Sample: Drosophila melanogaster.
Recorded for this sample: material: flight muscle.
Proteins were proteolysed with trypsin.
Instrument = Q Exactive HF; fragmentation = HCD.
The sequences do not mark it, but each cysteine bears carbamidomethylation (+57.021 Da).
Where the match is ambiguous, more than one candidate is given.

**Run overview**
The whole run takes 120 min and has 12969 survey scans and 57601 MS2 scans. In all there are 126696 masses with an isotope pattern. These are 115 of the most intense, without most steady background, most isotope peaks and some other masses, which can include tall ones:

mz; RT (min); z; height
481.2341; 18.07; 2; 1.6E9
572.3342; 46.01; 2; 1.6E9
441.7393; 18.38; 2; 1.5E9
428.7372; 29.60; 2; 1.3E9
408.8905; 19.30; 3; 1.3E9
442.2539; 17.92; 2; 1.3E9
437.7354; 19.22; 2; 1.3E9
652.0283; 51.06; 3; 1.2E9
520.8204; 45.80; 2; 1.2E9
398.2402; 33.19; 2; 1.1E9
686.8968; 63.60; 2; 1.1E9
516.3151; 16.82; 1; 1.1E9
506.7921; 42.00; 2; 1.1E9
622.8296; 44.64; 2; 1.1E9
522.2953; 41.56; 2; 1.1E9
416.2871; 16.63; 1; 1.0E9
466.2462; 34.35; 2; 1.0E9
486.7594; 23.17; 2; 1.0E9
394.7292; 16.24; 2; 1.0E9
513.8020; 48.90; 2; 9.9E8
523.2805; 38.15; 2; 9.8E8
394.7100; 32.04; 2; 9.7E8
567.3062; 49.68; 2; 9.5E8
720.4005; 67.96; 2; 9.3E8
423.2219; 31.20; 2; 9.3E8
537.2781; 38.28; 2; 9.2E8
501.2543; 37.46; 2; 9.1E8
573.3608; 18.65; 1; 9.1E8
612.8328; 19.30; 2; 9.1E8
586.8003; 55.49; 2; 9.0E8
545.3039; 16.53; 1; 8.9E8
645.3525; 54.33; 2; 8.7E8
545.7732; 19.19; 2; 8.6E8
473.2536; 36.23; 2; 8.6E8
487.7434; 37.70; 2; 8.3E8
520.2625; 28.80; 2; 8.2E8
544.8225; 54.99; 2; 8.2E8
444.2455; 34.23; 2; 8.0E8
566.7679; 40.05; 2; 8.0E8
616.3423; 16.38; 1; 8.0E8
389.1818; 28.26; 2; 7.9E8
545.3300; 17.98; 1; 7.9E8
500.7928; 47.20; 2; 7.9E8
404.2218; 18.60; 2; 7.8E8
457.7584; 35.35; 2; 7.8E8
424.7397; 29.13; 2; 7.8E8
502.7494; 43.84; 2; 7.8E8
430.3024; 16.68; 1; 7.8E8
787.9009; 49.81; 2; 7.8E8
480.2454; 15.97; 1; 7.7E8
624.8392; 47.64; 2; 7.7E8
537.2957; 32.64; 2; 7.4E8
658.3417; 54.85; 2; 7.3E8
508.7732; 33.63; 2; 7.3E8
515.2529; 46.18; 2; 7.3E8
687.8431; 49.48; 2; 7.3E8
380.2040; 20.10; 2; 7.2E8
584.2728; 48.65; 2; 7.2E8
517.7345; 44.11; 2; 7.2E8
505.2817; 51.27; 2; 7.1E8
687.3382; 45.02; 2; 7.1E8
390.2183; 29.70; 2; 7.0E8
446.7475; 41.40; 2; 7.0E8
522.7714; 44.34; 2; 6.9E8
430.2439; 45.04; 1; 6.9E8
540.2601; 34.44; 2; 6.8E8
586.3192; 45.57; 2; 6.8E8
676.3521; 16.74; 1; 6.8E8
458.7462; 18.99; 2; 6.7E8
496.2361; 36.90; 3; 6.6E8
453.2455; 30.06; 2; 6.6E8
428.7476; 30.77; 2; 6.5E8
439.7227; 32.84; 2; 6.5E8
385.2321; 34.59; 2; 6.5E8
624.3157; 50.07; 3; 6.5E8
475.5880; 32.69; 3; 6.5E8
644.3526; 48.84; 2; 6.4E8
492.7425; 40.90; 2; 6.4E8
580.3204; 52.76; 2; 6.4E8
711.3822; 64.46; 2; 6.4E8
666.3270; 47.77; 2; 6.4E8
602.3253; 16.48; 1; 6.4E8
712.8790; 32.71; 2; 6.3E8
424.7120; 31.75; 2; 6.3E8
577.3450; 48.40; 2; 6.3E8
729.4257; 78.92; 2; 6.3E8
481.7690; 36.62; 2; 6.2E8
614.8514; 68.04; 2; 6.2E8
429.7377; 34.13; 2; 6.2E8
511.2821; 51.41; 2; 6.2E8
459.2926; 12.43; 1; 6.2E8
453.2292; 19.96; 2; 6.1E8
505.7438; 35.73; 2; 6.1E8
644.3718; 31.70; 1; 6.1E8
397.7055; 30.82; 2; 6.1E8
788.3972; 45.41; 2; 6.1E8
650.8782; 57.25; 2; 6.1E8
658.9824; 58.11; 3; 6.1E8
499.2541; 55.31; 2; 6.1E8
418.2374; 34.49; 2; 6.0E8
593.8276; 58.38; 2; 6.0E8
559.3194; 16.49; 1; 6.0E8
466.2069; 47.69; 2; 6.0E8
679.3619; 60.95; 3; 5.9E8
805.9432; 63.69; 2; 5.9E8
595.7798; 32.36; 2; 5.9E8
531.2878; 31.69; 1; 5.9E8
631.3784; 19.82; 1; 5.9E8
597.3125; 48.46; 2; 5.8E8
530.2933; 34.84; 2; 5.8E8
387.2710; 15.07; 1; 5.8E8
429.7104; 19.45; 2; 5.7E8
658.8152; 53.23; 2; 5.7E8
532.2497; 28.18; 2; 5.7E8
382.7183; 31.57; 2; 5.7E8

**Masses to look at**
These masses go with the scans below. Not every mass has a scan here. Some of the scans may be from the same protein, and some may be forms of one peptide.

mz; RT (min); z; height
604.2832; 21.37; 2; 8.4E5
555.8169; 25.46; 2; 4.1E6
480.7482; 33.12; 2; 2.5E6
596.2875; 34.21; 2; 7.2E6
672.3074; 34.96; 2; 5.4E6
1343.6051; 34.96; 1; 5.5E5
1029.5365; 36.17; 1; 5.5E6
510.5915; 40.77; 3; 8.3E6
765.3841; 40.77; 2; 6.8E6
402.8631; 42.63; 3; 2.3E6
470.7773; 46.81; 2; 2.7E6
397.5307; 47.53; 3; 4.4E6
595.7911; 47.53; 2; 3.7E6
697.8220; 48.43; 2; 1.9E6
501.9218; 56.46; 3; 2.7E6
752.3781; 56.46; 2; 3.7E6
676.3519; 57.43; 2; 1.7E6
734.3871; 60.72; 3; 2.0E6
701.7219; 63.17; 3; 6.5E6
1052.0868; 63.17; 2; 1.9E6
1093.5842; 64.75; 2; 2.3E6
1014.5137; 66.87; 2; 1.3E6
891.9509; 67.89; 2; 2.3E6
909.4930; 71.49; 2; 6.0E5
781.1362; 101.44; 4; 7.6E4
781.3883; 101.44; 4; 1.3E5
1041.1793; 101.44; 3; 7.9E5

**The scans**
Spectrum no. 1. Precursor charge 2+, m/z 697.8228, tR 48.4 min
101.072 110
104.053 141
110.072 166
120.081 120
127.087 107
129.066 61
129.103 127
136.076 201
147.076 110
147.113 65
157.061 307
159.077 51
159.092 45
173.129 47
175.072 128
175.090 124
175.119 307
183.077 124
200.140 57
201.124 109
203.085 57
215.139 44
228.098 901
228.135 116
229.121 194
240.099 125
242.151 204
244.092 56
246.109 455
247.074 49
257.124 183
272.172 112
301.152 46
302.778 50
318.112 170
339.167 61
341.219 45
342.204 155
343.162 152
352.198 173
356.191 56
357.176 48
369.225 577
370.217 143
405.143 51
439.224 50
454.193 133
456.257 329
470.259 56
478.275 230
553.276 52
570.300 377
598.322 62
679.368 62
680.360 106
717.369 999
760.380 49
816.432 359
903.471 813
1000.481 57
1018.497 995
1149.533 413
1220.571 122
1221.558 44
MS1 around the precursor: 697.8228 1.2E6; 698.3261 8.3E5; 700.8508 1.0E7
Annotated peaks:
immonium M	104.053
immonium F	120.081
a2	147.076
b2-18	157.061
internal SA	159.077
b2	175.072
internal AM-28	175.090
y1	175.119
internal AM	203.085
b3-18	228.098
b3	246.109
internal MD	247.074
y2	272.172
internal AMD	318.112
y3-17	352.198
y3	369.225
internal SAMD	405.143
y4	456.257
y5-17	553.276
y5	570.300
y6	717.369
y7	816.432
y8	903.471
y9-18	1000.481
y9	1018.497
y10	1149.533
y11	1220.571
Rank 1: SSAMDSVFNSPPR [firm]

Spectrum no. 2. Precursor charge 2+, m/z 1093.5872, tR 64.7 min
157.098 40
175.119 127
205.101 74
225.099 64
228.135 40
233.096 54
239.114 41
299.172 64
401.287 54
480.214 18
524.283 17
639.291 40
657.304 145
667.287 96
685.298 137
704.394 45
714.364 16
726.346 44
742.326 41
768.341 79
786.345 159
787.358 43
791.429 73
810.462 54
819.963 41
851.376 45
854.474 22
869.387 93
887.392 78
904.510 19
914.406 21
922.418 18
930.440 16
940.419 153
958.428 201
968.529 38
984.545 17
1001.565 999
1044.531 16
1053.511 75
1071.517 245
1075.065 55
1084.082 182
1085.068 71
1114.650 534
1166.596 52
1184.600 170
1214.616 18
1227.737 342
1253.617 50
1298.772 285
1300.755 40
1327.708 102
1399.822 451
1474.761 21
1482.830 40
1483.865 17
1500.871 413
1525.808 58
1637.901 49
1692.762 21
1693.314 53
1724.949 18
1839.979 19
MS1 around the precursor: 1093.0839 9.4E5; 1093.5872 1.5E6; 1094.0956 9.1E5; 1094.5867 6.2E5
Annotated peaks:
y1	175.119
a2	205.101
internal SH	225.099
b2	233.096
internal HT	239.114
y3	401.287
a6	657.304
b6-18	667.287
b6	685.298
y6	704.394
b7-18	768.341
b7	786.345
y7	791.429
y15-18^2+	810.462
y16-17^2+	854.474
b8-18	869.387
b8	887.392
y8	904.510
a9	930.440
b9-18	940.419
b9	958.428
y18-17^2+	968.529
y9-17	984.545
y9	1001.565
b10-18	1053.511
b10	1071.517
p-18^2+	1084.082
y10	1114.650
b11-18	1166.596
b11	1184.600
y11	1227.737
y12	1298.772
y13	1399.822
y14	1500.871
y16	1724.949
y17	1839.979
Rank 1: TMLDSHTTAILPLSSSELIR picked at isotope +1 [firm]

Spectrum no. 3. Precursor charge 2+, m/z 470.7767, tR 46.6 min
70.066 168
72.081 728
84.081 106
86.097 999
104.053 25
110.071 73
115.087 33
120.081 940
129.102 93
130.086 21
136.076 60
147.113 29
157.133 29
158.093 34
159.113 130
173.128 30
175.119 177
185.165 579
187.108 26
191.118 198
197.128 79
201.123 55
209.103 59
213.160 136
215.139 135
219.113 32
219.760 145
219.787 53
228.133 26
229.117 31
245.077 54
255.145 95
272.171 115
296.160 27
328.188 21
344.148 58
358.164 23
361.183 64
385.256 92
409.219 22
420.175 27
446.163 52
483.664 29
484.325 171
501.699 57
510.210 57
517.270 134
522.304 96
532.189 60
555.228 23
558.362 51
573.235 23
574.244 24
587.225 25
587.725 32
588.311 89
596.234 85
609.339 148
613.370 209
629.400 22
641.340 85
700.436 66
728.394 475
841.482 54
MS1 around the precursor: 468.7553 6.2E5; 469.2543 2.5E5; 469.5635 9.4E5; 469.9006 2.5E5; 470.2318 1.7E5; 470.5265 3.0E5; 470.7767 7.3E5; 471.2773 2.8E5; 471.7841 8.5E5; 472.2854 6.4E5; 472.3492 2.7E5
Annotated peaks:
immonium P	70.066
immonium V	72.081
immonium L/I	86.097
y1-17	158.093
y1	175.119
a2	185.165
internal LD-28	201.123
b2	213.160
internal LD	229.117
internal DE	245.077
y2-17	255.145
y2	272.171
b3	328.188
internal DEV	344.148
internal LDE	358.164
y3	385.256
y4	484.325
y5	613.370
y6	728.394
y7	841.482
Rank 1: VLDEVLPR [firm]

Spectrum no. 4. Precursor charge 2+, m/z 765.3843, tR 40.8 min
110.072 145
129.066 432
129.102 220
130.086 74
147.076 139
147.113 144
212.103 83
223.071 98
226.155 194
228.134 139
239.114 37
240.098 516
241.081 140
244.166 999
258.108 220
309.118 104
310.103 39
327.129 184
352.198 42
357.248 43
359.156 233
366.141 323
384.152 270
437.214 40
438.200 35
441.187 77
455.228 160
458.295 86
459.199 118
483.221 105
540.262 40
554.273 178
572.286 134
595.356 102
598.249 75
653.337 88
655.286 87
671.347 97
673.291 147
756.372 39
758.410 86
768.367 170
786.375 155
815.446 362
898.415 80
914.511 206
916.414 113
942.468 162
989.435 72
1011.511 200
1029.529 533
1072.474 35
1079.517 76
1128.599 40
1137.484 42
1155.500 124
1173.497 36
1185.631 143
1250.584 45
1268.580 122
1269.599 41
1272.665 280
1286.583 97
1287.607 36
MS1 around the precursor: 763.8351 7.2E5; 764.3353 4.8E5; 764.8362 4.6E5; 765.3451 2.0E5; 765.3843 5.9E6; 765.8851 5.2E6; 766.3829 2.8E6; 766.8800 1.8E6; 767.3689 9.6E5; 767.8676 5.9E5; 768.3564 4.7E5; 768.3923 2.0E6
Annotated peaks:
immonium H	110.072
y1-18	129.102
y1-17	130.086
y1	147.113
y2-18	226.155
internal HT	239.114
b2-18	240.098
b2-17	241.081
y2	244.166
b2	258.108
b3-18	327.129
internal HTI	352.198
y3	357.248
internal SGVD	359.156
b4-18	384.152
y4	458.295
internal GYHT	459.199
b5-18	483.221
y5	595.356
b6-18	598.249
p-18^2+	756.372
y6	758.410
y7	815.446
y8	914.511
y9-18	1011.511
y9	1029.529
b10	1072.474
y10	1128.599
b11-18	1155.500
b11	1173.497
y11	1185.631
b12-18	1268.580
b12-17	1269.599
y12	1272.665
b12	1286.583
Rank 1: EQSGVDVGYHTIPK [firm]

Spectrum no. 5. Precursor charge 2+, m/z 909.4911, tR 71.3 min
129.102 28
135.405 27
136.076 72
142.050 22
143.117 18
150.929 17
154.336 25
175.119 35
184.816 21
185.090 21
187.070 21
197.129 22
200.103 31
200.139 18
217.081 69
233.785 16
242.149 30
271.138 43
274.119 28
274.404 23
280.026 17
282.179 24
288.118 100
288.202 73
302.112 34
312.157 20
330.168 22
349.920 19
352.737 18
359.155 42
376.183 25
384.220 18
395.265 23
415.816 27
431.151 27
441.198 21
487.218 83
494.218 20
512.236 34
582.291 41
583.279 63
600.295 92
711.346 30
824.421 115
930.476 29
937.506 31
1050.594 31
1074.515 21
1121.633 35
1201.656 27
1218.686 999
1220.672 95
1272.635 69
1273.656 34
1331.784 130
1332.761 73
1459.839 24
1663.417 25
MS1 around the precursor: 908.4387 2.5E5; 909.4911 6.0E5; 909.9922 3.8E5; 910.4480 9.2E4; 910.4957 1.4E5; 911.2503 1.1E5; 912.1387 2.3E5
Annotated peaks:
immonium Y	136.076
y1	175.119
internal DA	187.070
internal AQ	200.103
b2	217.081
internal QL	242.149
internal AAQ	271.138
internal LPA	282.179
b3	288.118
b4	359.155
internal LPAL	395.265
b5	487.218
b6-18	582.291
y5	583.279
b6	600.295
y6	711.346
y7	824.421
y8	937.506
y9	1050.594
y10	1121.633
y11-17	1201.656
y11	1218.686
y12	1331.784
y13	1459.839
Rank 1: TDAAQLPALIIQASSYR [firm]

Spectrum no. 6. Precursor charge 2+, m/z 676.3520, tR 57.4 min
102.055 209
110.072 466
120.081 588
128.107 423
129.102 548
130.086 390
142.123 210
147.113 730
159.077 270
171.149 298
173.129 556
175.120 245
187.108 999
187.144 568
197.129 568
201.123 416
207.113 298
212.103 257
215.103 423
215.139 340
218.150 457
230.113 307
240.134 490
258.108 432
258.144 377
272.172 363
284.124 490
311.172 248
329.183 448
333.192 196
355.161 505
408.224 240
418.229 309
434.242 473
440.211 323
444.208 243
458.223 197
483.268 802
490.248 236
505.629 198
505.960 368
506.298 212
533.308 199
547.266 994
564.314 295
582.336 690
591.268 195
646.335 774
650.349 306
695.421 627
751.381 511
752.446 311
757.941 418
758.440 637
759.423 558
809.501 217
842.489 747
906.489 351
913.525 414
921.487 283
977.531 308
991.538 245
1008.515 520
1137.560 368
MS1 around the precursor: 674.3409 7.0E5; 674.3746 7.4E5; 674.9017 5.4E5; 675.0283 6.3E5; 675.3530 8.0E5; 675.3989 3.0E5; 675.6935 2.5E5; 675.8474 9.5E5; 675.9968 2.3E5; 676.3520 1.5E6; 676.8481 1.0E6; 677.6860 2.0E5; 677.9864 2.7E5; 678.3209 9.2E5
Annotated peaks:
immonium E	102.055
y1-18	129.102
y1-17	130.086
y1	147.113
a2	187.144
b2-18	197.129
b2	215.139
internal SGL-18	240.134
internal SGL	258.144
y2	333.192
y3	434.242
y4	533.308
y5-18	646.335
y6	751.381
y8	921.487
y9	1008.515
y10	1137.560
Rank 1: LTESGLSMVTWK [firm]

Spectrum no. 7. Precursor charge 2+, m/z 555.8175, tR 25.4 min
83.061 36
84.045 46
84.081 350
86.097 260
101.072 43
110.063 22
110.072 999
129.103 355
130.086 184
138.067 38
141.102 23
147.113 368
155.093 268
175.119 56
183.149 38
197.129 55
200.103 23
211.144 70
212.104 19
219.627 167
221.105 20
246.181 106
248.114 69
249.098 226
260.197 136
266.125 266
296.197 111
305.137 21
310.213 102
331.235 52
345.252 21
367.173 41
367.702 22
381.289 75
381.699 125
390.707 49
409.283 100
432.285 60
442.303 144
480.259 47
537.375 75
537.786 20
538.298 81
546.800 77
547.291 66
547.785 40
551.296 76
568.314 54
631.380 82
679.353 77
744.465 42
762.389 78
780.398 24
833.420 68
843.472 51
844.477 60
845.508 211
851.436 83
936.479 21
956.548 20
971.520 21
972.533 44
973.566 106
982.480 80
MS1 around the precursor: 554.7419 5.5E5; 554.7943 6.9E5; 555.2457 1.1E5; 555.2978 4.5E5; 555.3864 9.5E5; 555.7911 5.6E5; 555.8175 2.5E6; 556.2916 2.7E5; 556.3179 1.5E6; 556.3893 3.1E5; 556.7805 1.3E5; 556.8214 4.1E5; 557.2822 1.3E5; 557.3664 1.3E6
Annotated peaks:
immonium Q-17	84.045
immonium K-17	84.081
immonium L/I	86.097
immonium Q	101.072
immonium H	110.072
y1-18	129.103
y1-17	130.086
y1	147.113
internal AQ	200.103
b2-18	248.114
b2-17	249.098
y2	260.197
b2	266.125
y3	331.235
b3	367.173
b7-18^2+	381.699
b7^2+	390.707
y4	432.285
b4	480.259
b5	551.296
y6	631.380
b6	679.353
y7	744.465
b7-18	762.389
b7	780.398
b8-18	833.420
y8	845.508
b8	851.436
y9-17	956.548
y9	973.566
Rank 1: HQTIAQTAIK [firm]

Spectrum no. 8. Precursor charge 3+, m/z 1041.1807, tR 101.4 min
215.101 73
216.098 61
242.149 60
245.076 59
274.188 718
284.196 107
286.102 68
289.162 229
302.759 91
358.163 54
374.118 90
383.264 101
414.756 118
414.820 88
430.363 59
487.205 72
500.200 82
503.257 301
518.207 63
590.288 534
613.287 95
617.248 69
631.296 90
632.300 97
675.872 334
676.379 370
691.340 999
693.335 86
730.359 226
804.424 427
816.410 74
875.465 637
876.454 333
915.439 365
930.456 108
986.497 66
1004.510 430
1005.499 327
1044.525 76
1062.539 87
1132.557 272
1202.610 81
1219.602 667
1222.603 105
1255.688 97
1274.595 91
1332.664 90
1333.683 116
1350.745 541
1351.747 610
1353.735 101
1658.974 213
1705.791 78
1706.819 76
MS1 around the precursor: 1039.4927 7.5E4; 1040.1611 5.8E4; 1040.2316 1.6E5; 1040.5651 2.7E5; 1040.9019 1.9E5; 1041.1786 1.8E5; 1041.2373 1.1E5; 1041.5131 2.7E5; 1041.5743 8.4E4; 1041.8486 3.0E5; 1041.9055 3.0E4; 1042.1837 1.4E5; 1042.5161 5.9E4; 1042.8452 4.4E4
Annotated peaks:
b2	215.101
internal SQ	216.098
internal LQ	242.149
internal DE	245.076
y2	274.188
internal LDE	358.163
internal DEE	374.118
internal LDEE	487.205
b5-18	500.200
y4	503.257
b5	518.207
y5	590.288
b6-18	613.287
b6	631.296
y6	691.340
b7	730.359
y7	804.424
y8	875.465
b9	915.439
y9-18	986.497
y9	1004.510
y10	1132.557
y11	1219.602
y12	1332.664
y15	1705.791
Rank 1: DVSSELVNAFLQLDEEISQEALTSNDVR [firm]

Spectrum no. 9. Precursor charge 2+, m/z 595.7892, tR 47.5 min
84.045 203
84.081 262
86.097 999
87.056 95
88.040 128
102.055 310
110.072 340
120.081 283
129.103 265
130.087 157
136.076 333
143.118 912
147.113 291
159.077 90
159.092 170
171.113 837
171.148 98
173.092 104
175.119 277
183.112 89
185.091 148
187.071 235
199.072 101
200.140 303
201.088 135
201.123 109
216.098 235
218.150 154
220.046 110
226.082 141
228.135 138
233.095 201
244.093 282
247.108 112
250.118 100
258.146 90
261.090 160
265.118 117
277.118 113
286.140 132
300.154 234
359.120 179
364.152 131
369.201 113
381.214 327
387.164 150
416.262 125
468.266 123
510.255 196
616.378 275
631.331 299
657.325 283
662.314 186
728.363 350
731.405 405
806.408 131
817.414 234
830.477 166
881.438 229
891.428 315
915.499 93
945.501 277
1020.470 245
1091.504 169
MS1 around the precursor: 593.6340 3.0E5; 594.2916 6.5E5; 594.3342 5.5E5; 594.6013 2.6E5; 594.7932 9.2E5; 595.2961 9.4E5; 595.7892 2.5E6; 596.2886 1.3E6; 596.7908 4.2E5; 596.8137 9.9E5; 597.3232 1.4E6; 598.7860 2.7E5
Annotated peaks:
immonium E-18	84.045
immonium L/I	86.097
a1	102.055
immonium H	110.072
immonium Y	136.076
immonium W	159.092
y1	175.119
a2	233.095
b2	261.090
y3	369.201
y4	468.266
y5	631.331
y6	817.414
Rank 1: EMLWYVHGR [good]

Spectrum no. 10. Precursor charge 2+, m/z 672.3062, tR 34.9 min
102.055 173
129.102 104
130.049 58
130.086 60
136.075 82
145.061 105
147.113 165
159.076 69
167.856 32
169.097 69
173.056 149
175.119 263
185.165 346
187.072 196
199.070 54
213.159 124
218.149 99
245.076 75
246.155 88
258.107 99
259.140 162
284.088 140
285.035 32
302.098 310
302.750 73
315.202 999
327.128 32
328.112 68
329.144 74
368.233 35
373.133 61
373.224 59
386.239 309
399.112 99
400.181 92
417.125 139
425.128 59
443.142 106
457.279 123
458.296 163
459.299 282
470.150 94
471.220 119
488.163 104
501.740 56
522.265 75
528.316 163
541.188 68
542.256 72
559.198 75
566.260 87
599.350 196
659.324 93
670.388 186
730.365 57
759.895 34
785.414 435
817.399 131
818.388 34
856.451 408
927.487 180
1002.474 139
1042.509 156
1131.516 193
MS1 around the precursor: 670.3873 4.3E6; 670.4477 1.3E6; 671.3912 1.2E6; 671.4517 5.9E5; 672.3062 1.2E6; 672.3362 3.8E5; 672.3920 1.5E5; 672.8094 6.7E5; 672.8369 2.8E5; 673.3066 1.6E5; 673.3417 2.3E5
Annotated peaks:
immonium E	102.055
y1-18	129.102
y1-17	130.086
a2	145.061
y1	147.113
internal GE-28	159.076
internal AP	169.097
b2	173.056
internal GE	187.072
y2	218.149
internal ED	245.076
internal DAA	258.107
b3-18	284.088
b3	302.098
y3	315.202
internal AADA	329.144
internal GEDA	373.133
y4	386.239
b4-18	399.112
b4	417.125
y5	457.279
b5-18	470.150
b5	488.163
y6	528.316
b6-18	541.188
b6	559.198
y7	599.350
y8	670.388
y9	785.414
y10	856.451
y11	927.487
y12	1042.509
Rank 1: DGEDAADAAAAAPAK [firm]

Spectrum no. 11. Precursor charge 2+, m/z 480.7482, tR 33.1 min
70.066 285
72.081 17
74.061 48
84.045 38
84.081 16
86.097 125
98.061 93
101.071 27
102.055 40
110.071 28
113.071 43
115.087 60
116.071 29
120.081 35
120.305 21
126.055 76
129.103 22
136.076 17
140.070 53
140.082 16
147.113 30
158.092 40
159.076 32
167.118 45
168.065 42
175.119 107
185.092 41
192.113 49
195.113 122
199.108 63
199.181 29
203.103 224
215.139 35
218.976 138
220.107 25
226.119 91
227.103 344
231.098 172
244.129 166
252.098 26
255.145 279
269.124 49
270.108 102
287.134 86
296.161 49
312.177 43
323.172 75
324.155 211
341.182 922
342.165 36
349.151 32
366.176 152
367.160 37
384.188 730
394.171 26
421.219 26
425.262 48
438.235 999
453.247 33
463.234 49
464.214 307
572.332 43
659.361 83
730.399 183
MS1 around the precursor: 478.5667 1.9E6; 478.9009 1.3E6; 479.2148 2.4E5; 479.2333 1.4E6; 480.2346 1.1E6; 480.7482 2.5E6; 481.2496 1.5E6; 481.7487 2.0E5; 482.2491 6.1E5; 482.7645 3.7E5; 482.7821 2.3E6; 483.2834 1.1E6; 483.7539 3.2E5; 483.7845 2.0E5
Annotated peaks:
a1	74.061
immonium E-18	84.045
immonium L/I	86.097
immonium E	102.055
immonium H	110.071
immonium F	120.081
y1-17	158.092
y1	175.119
a2	203.103
b2	231.098
y2	312.177
y7-18^2+	421.219
y3	425.262
y4	572.332
y5	659.361
y6	730.399
Rank 1: TEASFLHR [firm]

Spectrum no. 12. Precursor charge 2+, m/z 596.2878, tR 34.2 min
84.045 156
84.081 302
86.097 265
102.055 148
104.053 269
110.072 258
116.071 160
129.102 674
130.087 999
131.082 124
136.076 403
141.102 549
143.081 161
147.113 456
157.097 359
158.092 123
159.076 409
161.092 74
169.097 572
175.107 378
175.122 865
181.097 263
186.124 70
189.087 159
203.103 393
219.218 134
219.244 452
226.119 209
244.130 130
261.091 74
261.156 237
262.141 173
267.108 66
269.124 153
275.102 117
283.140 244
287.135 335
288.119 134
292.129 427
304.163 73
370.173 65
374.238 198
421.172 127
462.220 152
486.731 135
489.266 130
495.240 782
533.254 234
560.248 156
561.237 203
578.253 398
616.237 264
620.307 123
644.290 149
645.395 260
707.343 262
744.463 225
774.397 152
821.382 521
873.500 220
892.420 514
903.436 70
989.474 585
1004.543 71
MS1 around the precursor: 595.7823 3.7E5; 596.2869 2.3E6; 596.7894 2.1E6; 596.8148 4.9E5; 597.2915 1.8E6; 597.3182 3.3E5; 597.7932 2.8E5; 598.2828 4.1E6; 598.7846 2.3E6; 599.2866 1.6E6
Annotated peaks:
immonium K-17	84.081
immonium L/I	86.097
immonium M	104.053
y1-18	129.102
y1-17	130.087
y1	147.113
a2	175.107
b2	203.103
y2-17	244.130
y2	261.156
internal PAN	283.140
internal PANS	370.173
y3	374.238
y9-17^2+	486.731
y4	489.266
y9^2+	495.240
internal PANSMD	616.237
y5	620.307
y6	707.343
y7	821.382
y8	892.420
y9	989.474
Rank 1: TTPANSMDLNK [firm]
Likely interfering peptide: TGEELQAAEDK [z=2] - b2 159.076, y2 262.141, b3 288.119, y4 462.220, y5 533.254, y7 774.397, y8 903.436

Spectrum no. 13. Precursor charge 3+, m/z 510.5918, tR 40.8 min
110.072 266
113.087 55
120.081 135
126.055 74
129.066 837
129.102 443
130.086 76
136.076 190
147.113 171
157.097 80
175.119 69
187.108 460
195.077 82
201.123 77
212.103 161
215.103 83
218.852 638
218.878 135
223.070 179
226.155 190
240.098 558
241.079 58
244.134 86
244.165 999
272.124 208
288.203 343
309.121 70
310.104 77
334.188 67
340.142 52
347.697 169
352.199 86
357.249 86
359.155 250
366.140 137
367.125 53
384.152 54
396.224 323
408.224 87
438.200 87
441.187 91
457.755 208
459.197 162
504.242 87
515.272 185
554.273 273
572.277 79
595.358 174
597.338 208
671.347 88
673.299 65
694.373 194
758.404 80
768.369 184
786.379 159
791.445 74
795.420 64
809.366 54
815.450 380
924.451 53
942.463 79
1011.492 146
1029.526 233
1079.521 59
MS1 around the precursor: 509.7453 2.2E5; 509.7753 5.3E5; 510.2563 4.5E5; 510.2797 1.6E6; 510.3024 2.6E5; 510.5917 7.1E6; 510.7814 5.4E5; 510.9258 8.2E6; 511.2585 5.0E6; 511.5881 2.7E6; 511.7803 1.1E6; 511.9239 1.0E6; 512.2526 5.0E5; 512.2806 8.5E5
The same neutral mass as scan 4, at another charge and at about the same time. Recurring here: that scan's y1, y2, y3 and y5.
Annotated peaks:
immonium H	110.072
y1-18	129.102
y1-17	130.086
immonium Y	136.076
y1	147.113
y2-18	226.155
b2-18	240.098
b2-17	241.079
y2	244.165
internal GVD	272.124
internal HTI-18	334.188
internal HTI	352.199
y3	357.249
internal SGVD	359.155
b4-18	384.152
y7^2+	408.224
y8^2+	457.755
internal GYHT	459.197
y9^2+	515.272
y5	595.358
Rank 1: EQSGVDVGYHTIPK [firm]

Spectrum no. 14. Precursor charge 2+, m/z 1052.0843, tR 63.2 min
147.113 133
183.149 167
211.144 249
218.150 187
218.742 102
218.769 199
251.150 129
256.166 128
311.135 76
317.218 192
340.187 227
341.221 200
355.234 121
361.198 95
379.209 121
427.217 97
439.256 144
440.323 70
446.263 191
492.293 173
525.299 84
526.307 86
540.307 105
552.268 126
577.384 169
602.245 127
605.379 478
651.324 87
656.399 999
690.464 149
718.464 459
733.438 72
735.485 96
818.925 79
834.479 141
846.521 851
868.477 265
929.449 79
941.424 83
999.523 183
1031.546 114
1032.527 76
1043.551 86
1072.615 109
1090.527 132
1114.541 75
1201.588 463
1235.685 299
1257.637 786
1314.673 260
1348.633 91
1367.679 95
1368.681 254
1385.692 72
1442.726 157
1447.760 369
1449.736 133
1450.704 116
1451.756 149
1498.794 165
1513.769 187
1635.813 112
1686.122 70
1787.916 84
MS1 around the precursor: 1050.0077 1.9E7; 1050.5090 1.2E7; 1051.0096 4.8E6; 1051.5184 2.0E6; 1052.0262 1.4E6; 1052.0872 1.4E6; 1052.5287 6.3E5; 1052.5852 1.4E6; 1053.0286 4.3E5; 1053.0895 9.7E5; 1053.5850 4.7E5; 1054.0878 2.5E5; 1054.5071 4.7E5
Annotated peaks:
y1	147.113
internal PI-28	183.149
internal PI	211.144
y2	218.150
internal LH	251.150
y3	317.218
internal PIE	340.187
b4	355.234
internal HLQ	379.209
internal PIEV	439.256
y4	446.263
internal LHLQ	492.293
internal PDPIE	552.268
a6	577.384
internal PEYPD	602.245
b6	605.379
y6	656.399
a7	690.464
b7	718.464
b8	846.521
y8	868.477
y9	1031.546
b10	1072.615
b11	1235.685
y11	1257.637
y12-18	1367.679
y12-17	1368.681
y12	1385.692
b13	1447.760
y13	1498.794
Rank 1: LLGALHLQPEYPDPIEVAK [firm]
Likely interfering peptide: FSVQQAQISDSGTYFVVAR [z=2] - y9 999.523, y11 1201.588, y12 1314.673, y13 1442.726, y14 1513.769

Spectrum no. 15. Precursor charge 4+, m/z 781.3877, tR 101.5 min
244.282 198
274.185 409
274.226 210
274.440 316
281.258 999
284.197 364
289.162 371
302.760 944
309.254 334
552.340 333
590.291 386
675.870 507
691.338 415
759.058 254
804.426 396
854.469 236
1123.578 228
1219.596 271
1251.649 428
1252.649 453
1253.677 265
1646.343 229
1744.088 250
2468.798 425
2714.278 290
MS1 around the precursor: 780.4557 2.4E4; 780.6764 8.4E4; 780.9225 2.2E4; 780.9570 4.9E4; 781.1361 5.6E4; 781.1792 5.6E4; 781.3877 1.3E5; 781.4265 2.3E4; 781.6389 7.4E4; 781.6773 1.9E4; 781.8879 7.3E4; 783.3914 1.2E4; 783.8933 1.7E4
Annotated peaks:
y2	274.185
y5	590.291
y6	691.338
y7	804.426
y11	1219.596
Rank 1: DVSSELVNAFLQLDEEISQEALTSNDVR picked at isotope +1 [tentative]

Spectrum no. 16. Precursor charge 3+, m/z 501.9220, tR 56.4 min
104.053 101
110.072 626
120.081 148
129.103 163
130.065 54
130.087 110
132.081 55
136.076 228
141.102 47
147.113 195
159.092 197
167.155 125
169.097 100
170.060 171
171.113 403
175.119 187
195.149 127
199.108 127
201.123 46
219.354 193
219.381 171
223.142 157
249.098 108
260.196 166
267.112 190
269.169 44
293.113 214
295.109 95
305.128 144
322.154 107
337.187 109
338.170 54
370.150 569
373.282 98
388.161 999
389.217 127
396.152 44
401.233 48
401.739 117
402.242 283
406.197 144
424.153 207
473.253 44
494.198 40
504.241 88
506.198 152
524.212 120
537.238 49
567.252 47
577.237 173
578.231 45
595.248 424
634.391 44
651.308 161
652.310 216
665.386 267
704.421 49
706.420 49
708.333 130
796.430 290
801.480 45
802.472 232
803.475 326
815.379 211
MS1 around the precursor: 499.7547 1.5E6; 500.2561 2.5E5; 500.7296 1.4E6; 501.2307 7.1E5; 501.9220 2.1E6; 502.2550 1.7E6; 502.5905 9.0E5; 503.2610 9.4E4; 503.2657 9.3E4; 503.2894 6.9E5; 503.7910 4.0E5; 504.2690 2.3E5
Annotated peaks:
immonium M	104.053
immonium H	110.072
y1-18	129.103
y1-17	130.087
immonium Y	136.076
y1	147.113
b2-18	249.098
y2	260.196
b2	267.112
y3	373.282
b3	396.152
internal YEI	406.197
internal MYE	424.153
b4-18	506.198
b4	524.212
internal LMYE	537.238
a5	567.252
b5-18	577.237
b5	595.248
y5	665.386
b6	708.333
y6	796.430
Rank 1: EHEQALMYEILK [firm]

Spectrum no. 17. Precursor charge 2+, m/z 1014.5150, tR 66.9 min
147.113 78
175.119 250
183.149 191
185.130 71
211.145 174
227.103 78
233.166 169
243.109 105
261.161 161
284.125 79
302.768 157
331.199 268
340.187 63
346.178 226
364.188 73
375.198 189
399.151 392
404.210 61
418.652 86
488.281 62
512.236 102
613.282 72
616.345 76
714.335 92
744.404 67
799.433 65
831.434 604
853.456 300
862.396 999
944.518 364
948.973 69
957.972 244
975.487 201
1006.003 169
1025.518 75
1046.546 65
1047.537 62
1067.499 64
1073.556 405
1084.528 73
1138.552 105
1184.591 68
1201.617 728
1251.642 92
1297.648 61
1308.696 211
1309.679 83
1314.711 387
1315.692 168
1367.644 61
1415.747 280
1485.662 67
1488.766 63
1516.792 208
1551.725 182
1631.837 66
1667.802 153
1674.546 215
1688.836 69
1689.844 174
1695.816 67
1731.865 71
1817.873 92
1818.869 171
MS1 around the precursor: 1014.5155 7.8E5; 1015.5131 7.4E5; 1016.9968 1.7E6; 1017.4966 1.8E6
Annotated peaks:
y1	175.119
a2	183.149
internal LA	185.130
b2	211.145
internal PE	227.103
internal PEG	284.125
b3	340.187
y3	375.198
internal PEGD	399.151
y4	488.281
b5	512.236
b6	613.282
y5	616.345
b7	714.335
y6	744.404
y7	831.434
y8	944.518
y17-18^2+	948.973
y17^2+	957.972
p-17^2+	1006.003
b10-17	1067.499
y9	1073.556
b10	1084.528
y10-17	1184.591
y10	1201.617
y11	1314.711
y12	1415.747
y13	1516.792
y14	1631.837
y15	1688.836
y16	1817.873
y16 iso1	1818.869
Rank 1: LPEGDTTLQEISQQLAER [firm]

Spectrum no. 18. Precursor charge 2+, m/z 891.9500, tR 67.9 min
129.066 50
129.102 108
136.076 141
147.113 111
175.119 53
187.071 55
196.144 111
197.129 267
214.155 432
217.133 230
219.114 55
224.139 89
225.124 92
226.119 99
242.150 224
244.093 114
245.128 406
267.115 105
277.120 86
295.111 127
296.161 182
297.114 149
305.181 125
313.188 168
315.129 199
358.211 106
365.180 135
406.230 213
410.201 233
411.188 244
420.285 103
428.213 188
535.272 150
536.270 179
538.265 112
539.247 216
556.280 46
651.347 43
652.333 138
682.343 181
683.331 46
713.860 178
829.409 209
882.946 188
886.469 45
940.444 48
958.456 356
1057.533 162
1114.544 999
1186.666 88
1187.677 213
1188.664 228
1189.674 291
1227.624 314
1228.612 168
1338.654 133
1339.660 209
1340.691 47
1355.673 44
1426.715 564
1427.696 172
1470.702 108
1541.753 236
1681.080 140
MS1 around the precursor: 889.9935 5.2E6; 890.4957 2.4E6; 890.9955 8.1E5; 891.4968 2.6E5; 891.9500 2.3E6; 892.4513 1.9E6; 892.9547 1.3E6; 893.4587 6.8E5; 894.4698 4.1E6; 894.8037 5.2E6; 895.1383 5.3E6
Annotated peaks:
y1-18	129.102
y1	147.113
internal AD	187.071
a2	214.155
b2-18	224.139
b2-17	225.124
b2	242.150
internal DQ	244.093
internal EF	277.120
b3-17	296.161
y3	305.181
b3	313.188
internal ADQ	315.129
y4	406.230
b4-18	410.201
b4-17	411.188
b4	428.213
y5	535.272
b5-18	538.265
b5-17	539.247
b5	556.280
b6-18	651.347
b6-17	652.333
y6	682.343
y7	829.409
p-18^2+	882.946
y8-18	940.444
y8	958.456
y9	1057.533
y10	1114.544
y11	1227.624
y12-17	1338.654
y12-17 iso1	1339.660
y12	1355.673
y13	1470.702
y14	1541.753
Rank 1: QLADQLGVEFFETSAK [firm]

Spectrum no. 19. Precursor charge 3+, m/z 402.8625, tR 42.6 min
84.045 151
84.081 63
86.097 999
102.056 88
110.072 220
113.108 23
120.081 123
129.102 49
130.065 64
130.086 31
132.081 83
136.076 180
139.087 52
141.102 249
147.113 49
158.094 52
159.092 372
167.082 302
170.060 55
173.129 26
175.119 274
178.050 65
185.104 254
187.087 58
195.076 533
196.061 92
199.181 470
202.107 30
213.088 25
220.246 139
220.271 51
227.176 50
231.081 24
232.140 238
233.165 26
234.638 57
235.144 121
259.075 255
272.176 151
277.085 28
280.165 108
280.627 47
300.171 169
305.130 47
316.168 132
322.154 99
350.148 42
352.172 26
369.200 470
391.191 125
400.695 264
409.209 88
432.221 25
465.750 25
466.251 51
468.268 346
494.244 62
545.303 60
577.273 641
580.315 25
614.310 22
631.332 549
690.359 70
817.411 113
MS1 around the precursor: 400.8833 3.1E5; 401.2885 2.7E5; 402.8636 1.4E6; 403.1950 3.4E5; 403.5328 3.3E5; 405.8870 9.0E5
Against scan 9, the neutral mass is about 16.00 Da heavier. The peaks in common include that scan's y1, y3, y4, y5 and y6. Moved by the same mass: scan 9's b2 to 277.085.
Annotated peaks:
immonium E-18	84.045
immonium L/I	86.097
a1	102.056
immonium H	110.072
immonium Y	136.076
y1-17	158.094
immonium W	159.092
y1	175.119
y3^2+	185.104
b2-64	213.088
y2	232.140
y4^2+	234.638
b2-18	259.075
internal LW-28	272.176
b2	277.085
internal LW	300.171
y5^2+	316.168
internal WY-28	322.154
internal WY	350.148
y3-17	352.172
y3	369.200
y6-17^2+	400.695
y6^2+	409.209
y7^2+	465.750
y4	468.268
y5-17	614.310
y5	631.332
y6	817.411
Rank 1: EM[Oxidation]LWYVHGR [firm]

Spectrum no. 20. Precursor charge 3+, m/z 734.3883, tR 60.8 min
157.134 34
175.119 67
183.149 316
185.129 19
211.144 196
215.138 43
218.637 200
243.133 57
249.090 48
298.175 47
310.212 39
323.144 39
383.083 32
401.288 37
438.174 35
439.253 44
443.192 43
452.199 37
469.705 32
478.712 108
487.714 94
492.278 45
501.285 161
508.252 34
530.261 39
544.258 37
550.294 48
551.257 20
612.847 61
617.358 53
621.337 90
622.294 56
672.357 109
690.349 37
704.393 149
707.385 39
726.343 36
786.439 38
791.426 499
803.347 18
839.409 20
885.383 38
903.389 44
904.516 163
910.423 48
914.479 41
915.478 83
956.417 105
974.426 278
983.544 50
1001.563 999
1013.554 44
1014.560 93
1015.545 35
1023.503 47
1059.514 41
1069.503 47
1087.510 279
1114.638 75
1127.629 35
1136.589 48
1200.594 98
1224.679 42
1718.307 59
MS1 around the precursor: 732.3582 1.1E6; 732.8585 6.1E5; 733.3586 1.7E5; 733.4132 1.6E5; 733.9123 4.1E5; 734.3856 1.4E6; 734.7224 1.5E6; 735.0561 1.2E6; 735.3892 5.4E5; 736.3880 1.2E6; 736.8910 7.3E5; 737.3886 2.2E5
Annotated peaks:
internal AI-28	157.134
y1	175.119
internal LP-28	183.149
internal AI	185.129
internal LP	211.144
internal EL-28	215.138
internal EL	243.133
b2	249.090
b3-64	298.175
y3	401.288
b8-18^2+	443.192
b8^2+	452.199
b9-18^2+	478.712
b9^2+	487.714
y9-18^2+	492.278
y9^2+	501.285
b10^2+	544.258
y5	617.358
y6	704.393
y7	791.426
b8-18	885.383
b8	903.389
y8	904.516
b9-64	910.423
b9-18	956.417
b9	974.426
y9-18	983.544
y9	1001.563
a10	1059.514
b10-18	1069.503
b10	1087.510
y10	1114.638
b11-64	1136.589
b11	1200.594
Rank 1: TM[Oxidation]LDSHTTAILPLSSSELIR [firm]

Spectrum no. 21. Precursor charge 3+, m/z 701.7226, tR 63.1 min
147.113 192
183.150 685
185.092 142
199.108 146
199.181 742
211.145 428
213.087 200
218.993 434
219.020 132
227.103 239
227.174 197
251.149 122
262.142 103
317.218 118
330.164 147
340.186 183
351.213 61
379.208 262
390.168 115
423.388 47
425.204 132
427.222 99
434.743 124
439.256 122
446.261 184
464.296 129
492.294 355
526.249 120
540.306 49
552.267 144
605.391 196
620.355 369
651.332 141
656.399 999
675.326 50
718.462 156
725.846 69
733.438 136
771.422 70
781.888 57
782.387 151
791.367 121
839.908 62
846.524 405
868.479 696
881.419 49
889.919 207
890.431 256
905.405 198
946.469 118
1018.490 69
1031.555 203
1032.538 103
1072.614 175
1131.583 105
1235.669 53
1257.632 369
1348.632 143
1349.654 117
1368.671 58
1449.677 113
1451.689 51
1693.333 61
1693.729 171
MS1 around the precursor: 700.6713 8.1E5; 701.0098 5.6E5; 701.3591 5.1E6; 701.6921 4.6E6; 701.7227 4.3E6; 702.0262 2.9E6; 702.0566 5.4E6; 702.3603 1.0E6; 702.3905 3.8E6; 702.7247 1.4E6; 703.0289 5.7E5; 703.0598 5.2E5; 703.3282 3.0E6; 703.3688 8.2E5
The same neutral mass as scan 14, in a different charge state and at about the same time. Recurring here: scan 14's b11, y1, y3, y4, y6, y8, y9 and y11.
Annotated peaks:
y1	147.113
a2	199.181
b2	227.174
y3	317.218
internal PIE	340.186
internal HLQ	379.208
internal PEY	390.168
y8^2+	434.743
internal PIEV	439.256
y4	446.261
internal LHLQ	492.294
internal PDPIE	552.267
internal PDPIEV	651.332
y6	656.399
b7	718.462
y7	771.422
b8	846.524
y8	868.479
y9	1031.555
b10	1072.614
b11	1235.669
y11	1257.632
y12-17	1368.671
Rank 1: LLGALHLQPEYPDPIEVAK [firm]
Likely interfering peptide: LPLTDLTGCLINHQTYDK [z=3] - b2 211.145, y2 262.142, y3 425.204, y4 526.249, b5 540.306, y6 791.367, y8 1018.490, y9 1131.583, y11 1348.632, y12 1449.677

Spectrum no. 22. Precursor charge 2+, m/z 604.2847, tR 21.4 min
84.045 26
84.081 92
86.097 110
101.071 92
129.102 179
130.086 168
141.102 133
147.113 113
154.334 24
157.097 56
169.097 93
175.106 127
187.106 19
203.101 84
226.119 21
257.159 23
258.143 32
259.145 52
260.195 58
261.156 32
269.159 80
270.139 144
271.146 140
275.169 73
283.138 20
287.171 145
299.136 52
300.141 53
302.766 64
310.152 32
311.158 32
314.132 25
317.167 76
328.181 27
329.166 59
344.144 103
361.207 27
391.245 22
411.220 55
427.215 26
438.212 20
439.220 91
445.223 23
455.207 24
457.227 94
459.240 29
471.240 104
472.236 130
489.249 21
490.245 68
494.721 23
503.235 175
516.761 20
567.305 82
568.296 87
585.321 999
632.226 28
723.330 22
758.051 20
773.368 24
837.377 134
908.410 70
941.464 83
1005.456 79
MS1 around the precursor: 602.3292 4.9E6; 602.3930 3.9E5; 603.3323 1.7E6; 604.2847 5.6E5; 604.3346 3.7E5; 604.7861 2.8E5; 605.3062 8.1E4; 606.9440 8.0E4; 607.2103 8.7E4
Relative to scan 12, the neutral mass is about 15.99 Da heavier. Shared peaks include that scan's b2, y1 and y2. Moved by the same mass, divided by the ion's charge: scan 12's y6 to 723.330, y7 to 837.377, y8 to 908.410, y9 to 1005.456, y9^2+ to 503.235.
Annotated peaks:
immonium K-17	84.081
immonium L/I	86.097
y1-18	129.102
y1-17	130.086
y1	147.113
a2	175.106
b2	203.101
y2	261.156
internal PAN	283.138
y4-17	472.236
y9-17^2+	494.721
y9^2+	503.235
y6	723.330
y7	837.377
y8	908.410
y9-64	941.464
y9	1005.456
Rank 1: TTPANSM[Oxidation]DLNK [firm]

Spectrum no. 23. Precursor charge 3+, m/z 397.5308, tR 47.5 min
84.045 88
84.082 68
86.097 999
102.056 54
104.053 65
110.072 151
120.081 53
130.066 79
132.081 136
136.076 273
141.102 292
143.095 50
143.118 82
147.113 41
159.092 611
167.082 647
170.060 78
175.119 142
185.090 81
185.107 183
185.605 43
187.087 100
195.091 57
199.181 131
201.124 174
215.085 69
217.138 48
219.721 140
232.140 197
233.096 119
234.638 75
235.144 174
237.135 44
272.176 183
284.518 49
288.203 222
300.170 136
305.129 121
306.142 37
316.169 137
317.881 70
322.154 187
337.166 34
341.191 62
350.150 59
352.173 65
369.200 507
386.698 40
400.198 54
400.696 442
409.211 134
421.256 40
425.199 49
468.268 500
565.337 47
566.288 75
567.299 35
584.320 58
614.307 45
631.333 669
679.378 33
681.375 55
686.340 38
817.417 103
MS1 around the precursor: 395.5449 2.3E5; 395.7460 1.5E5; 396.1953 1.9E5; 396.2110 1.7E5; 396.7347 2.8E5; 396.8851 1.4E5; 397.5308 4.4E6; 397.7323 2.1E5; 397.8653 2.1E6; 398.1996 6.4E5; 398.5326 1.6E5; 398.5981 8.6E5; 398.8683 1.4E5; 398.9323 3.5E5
The same neutral mass as scan 9, at another charge and at about the same time. The peaks in common include scan 9's y1, y3, y4, y5 and y6.
Annotated peaks:
immonium E-18	84.045
immonium L/I	86.097
a1	102.056
immonium M	104.053
immonium H	110.072
immonium Y	136.076
immonium W	159.092
y1	175.119
y2	232.140
a2	233.096
y4^2+	234.638
internal VH	237.135
internal LW-28	272.176
internal LW	300.170
y5^2+	316.169
internal WY-28	322.154
internal WY	350.150
y3-17	352.173
y3	369.200
internal YVH	400.198
y6-17^2+	400.696
y6^2+	409.211
y4	468.268
y5-17	614.307
y5	631.333
y6	817.417
Rank 1: EMLWYVHGR [firm]

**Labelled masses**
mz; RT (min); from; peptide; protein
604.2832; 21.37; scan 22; TTPANSM[Oxidation]DLNK; GH08048p (Q9V9W4)
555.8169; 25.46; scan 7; HQTIAQTAIK; RE54691p (Q9W1F5)
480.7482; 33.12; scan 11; TEASFLHR; Pdp
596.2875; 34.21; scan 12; TTPANSMDLNK; GH08048p (Q9V9W4)
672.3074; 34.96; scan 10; DGEDAADAAAAAPAK; Bacc
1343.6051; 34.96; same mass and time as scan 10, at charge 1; DGEDAADAAAAAPAK; Bacc
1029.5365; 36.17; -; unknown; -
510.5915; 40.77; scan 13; EQSGVDVGYHTIPK; GH08048p (Q9V9W4)
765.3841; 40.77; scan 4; EQSGVDVGYHTIPK; GH08048p (Q9V9W4)
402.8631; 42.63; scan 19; EM[Oxidation]LWYVHGR; GH08048p (Q9V9W4)
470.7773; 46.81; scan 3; VLDEVLPR; GH08048p (Q9V9W4)
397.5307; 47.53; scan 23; EMLWYVHGR; GH08048p (Q9V9W4)
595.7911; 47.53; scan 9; EMLWYVHGR; GH08048p (Q9V9W4)
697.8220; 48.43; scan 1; SSAMDSVFNSPPR; GH08048p (Q9V9W4)
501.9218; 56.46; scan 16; EHEQALMYEILK; GH08048p (Q9V9W4)
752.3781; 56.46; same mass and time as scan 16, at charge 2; EHEQALMYEILK; GH08048p (Q9V9W4)
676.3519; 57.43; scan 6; LTESGLSMVTWK; RE54691p (Q9W1F5)
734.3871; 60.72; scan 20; TM[Oxidation]LDSHTTAILPLSSSELIR; GH08048p (Q9V9W4)
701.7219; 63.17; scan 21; LLGALHLQPEYPDPIEVAK; GH08048p (Q9V9W4)
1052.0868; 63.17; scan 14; LLGALHLQPEYPDPIEVAK; GH08048p (Q9V9W4)
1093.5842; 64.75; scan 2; TMLDSHTTAILPLSSSELIR picked at isotope +1; GH08048p (Q9V9W4)
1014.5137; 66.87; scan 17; LPEGDTTLQEISQQLAER; Pdp
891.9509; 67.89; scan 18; QLADQLGVEFFETSAK; Rab3
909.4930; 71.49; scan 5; TDAAQLPALIIQASSYR; LD45607p (Q7KTG0)
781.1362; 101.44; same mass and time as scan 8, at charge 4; DVSSELVNAFLQLDEEISQEALTSNDVR; Pdp
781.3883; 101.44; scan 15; DVSSELVNAFLQLDEEISQEALTSNDVR picked at isotope +1 (uncertain); Pdp, if the peptide is right
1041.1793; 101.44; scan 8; DVSSELVNAFLQLDEEISQEALTSNDVR; Pdp

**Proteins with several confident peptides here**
- Scans 1, 2, 3, 4, 9, 12, 13, 14, 16, 19, 20, 21, 22 and 23: 8 peptides of GH08048p (Dmel\CG1774, Q9V9W4). These scans cover residues 70-83, 102-121, 266-290, 292-302, 424-431, 435-443 and 446-464 of its 472 residues.
- Scans 6 and 7: 2 peptides of RE54691p (Dmel\CG3803, Q9W1F5). These scans cover residues 22-31 and 71-82 of its 393 residues.
- Scans 8, 11 and 17: 3 peptides of GM14286p (Pdp, Q9W3Q1). These scans cover residues 77-84, 171-198 and 377-394 of its 475 residues. Scan 15 may belong here too.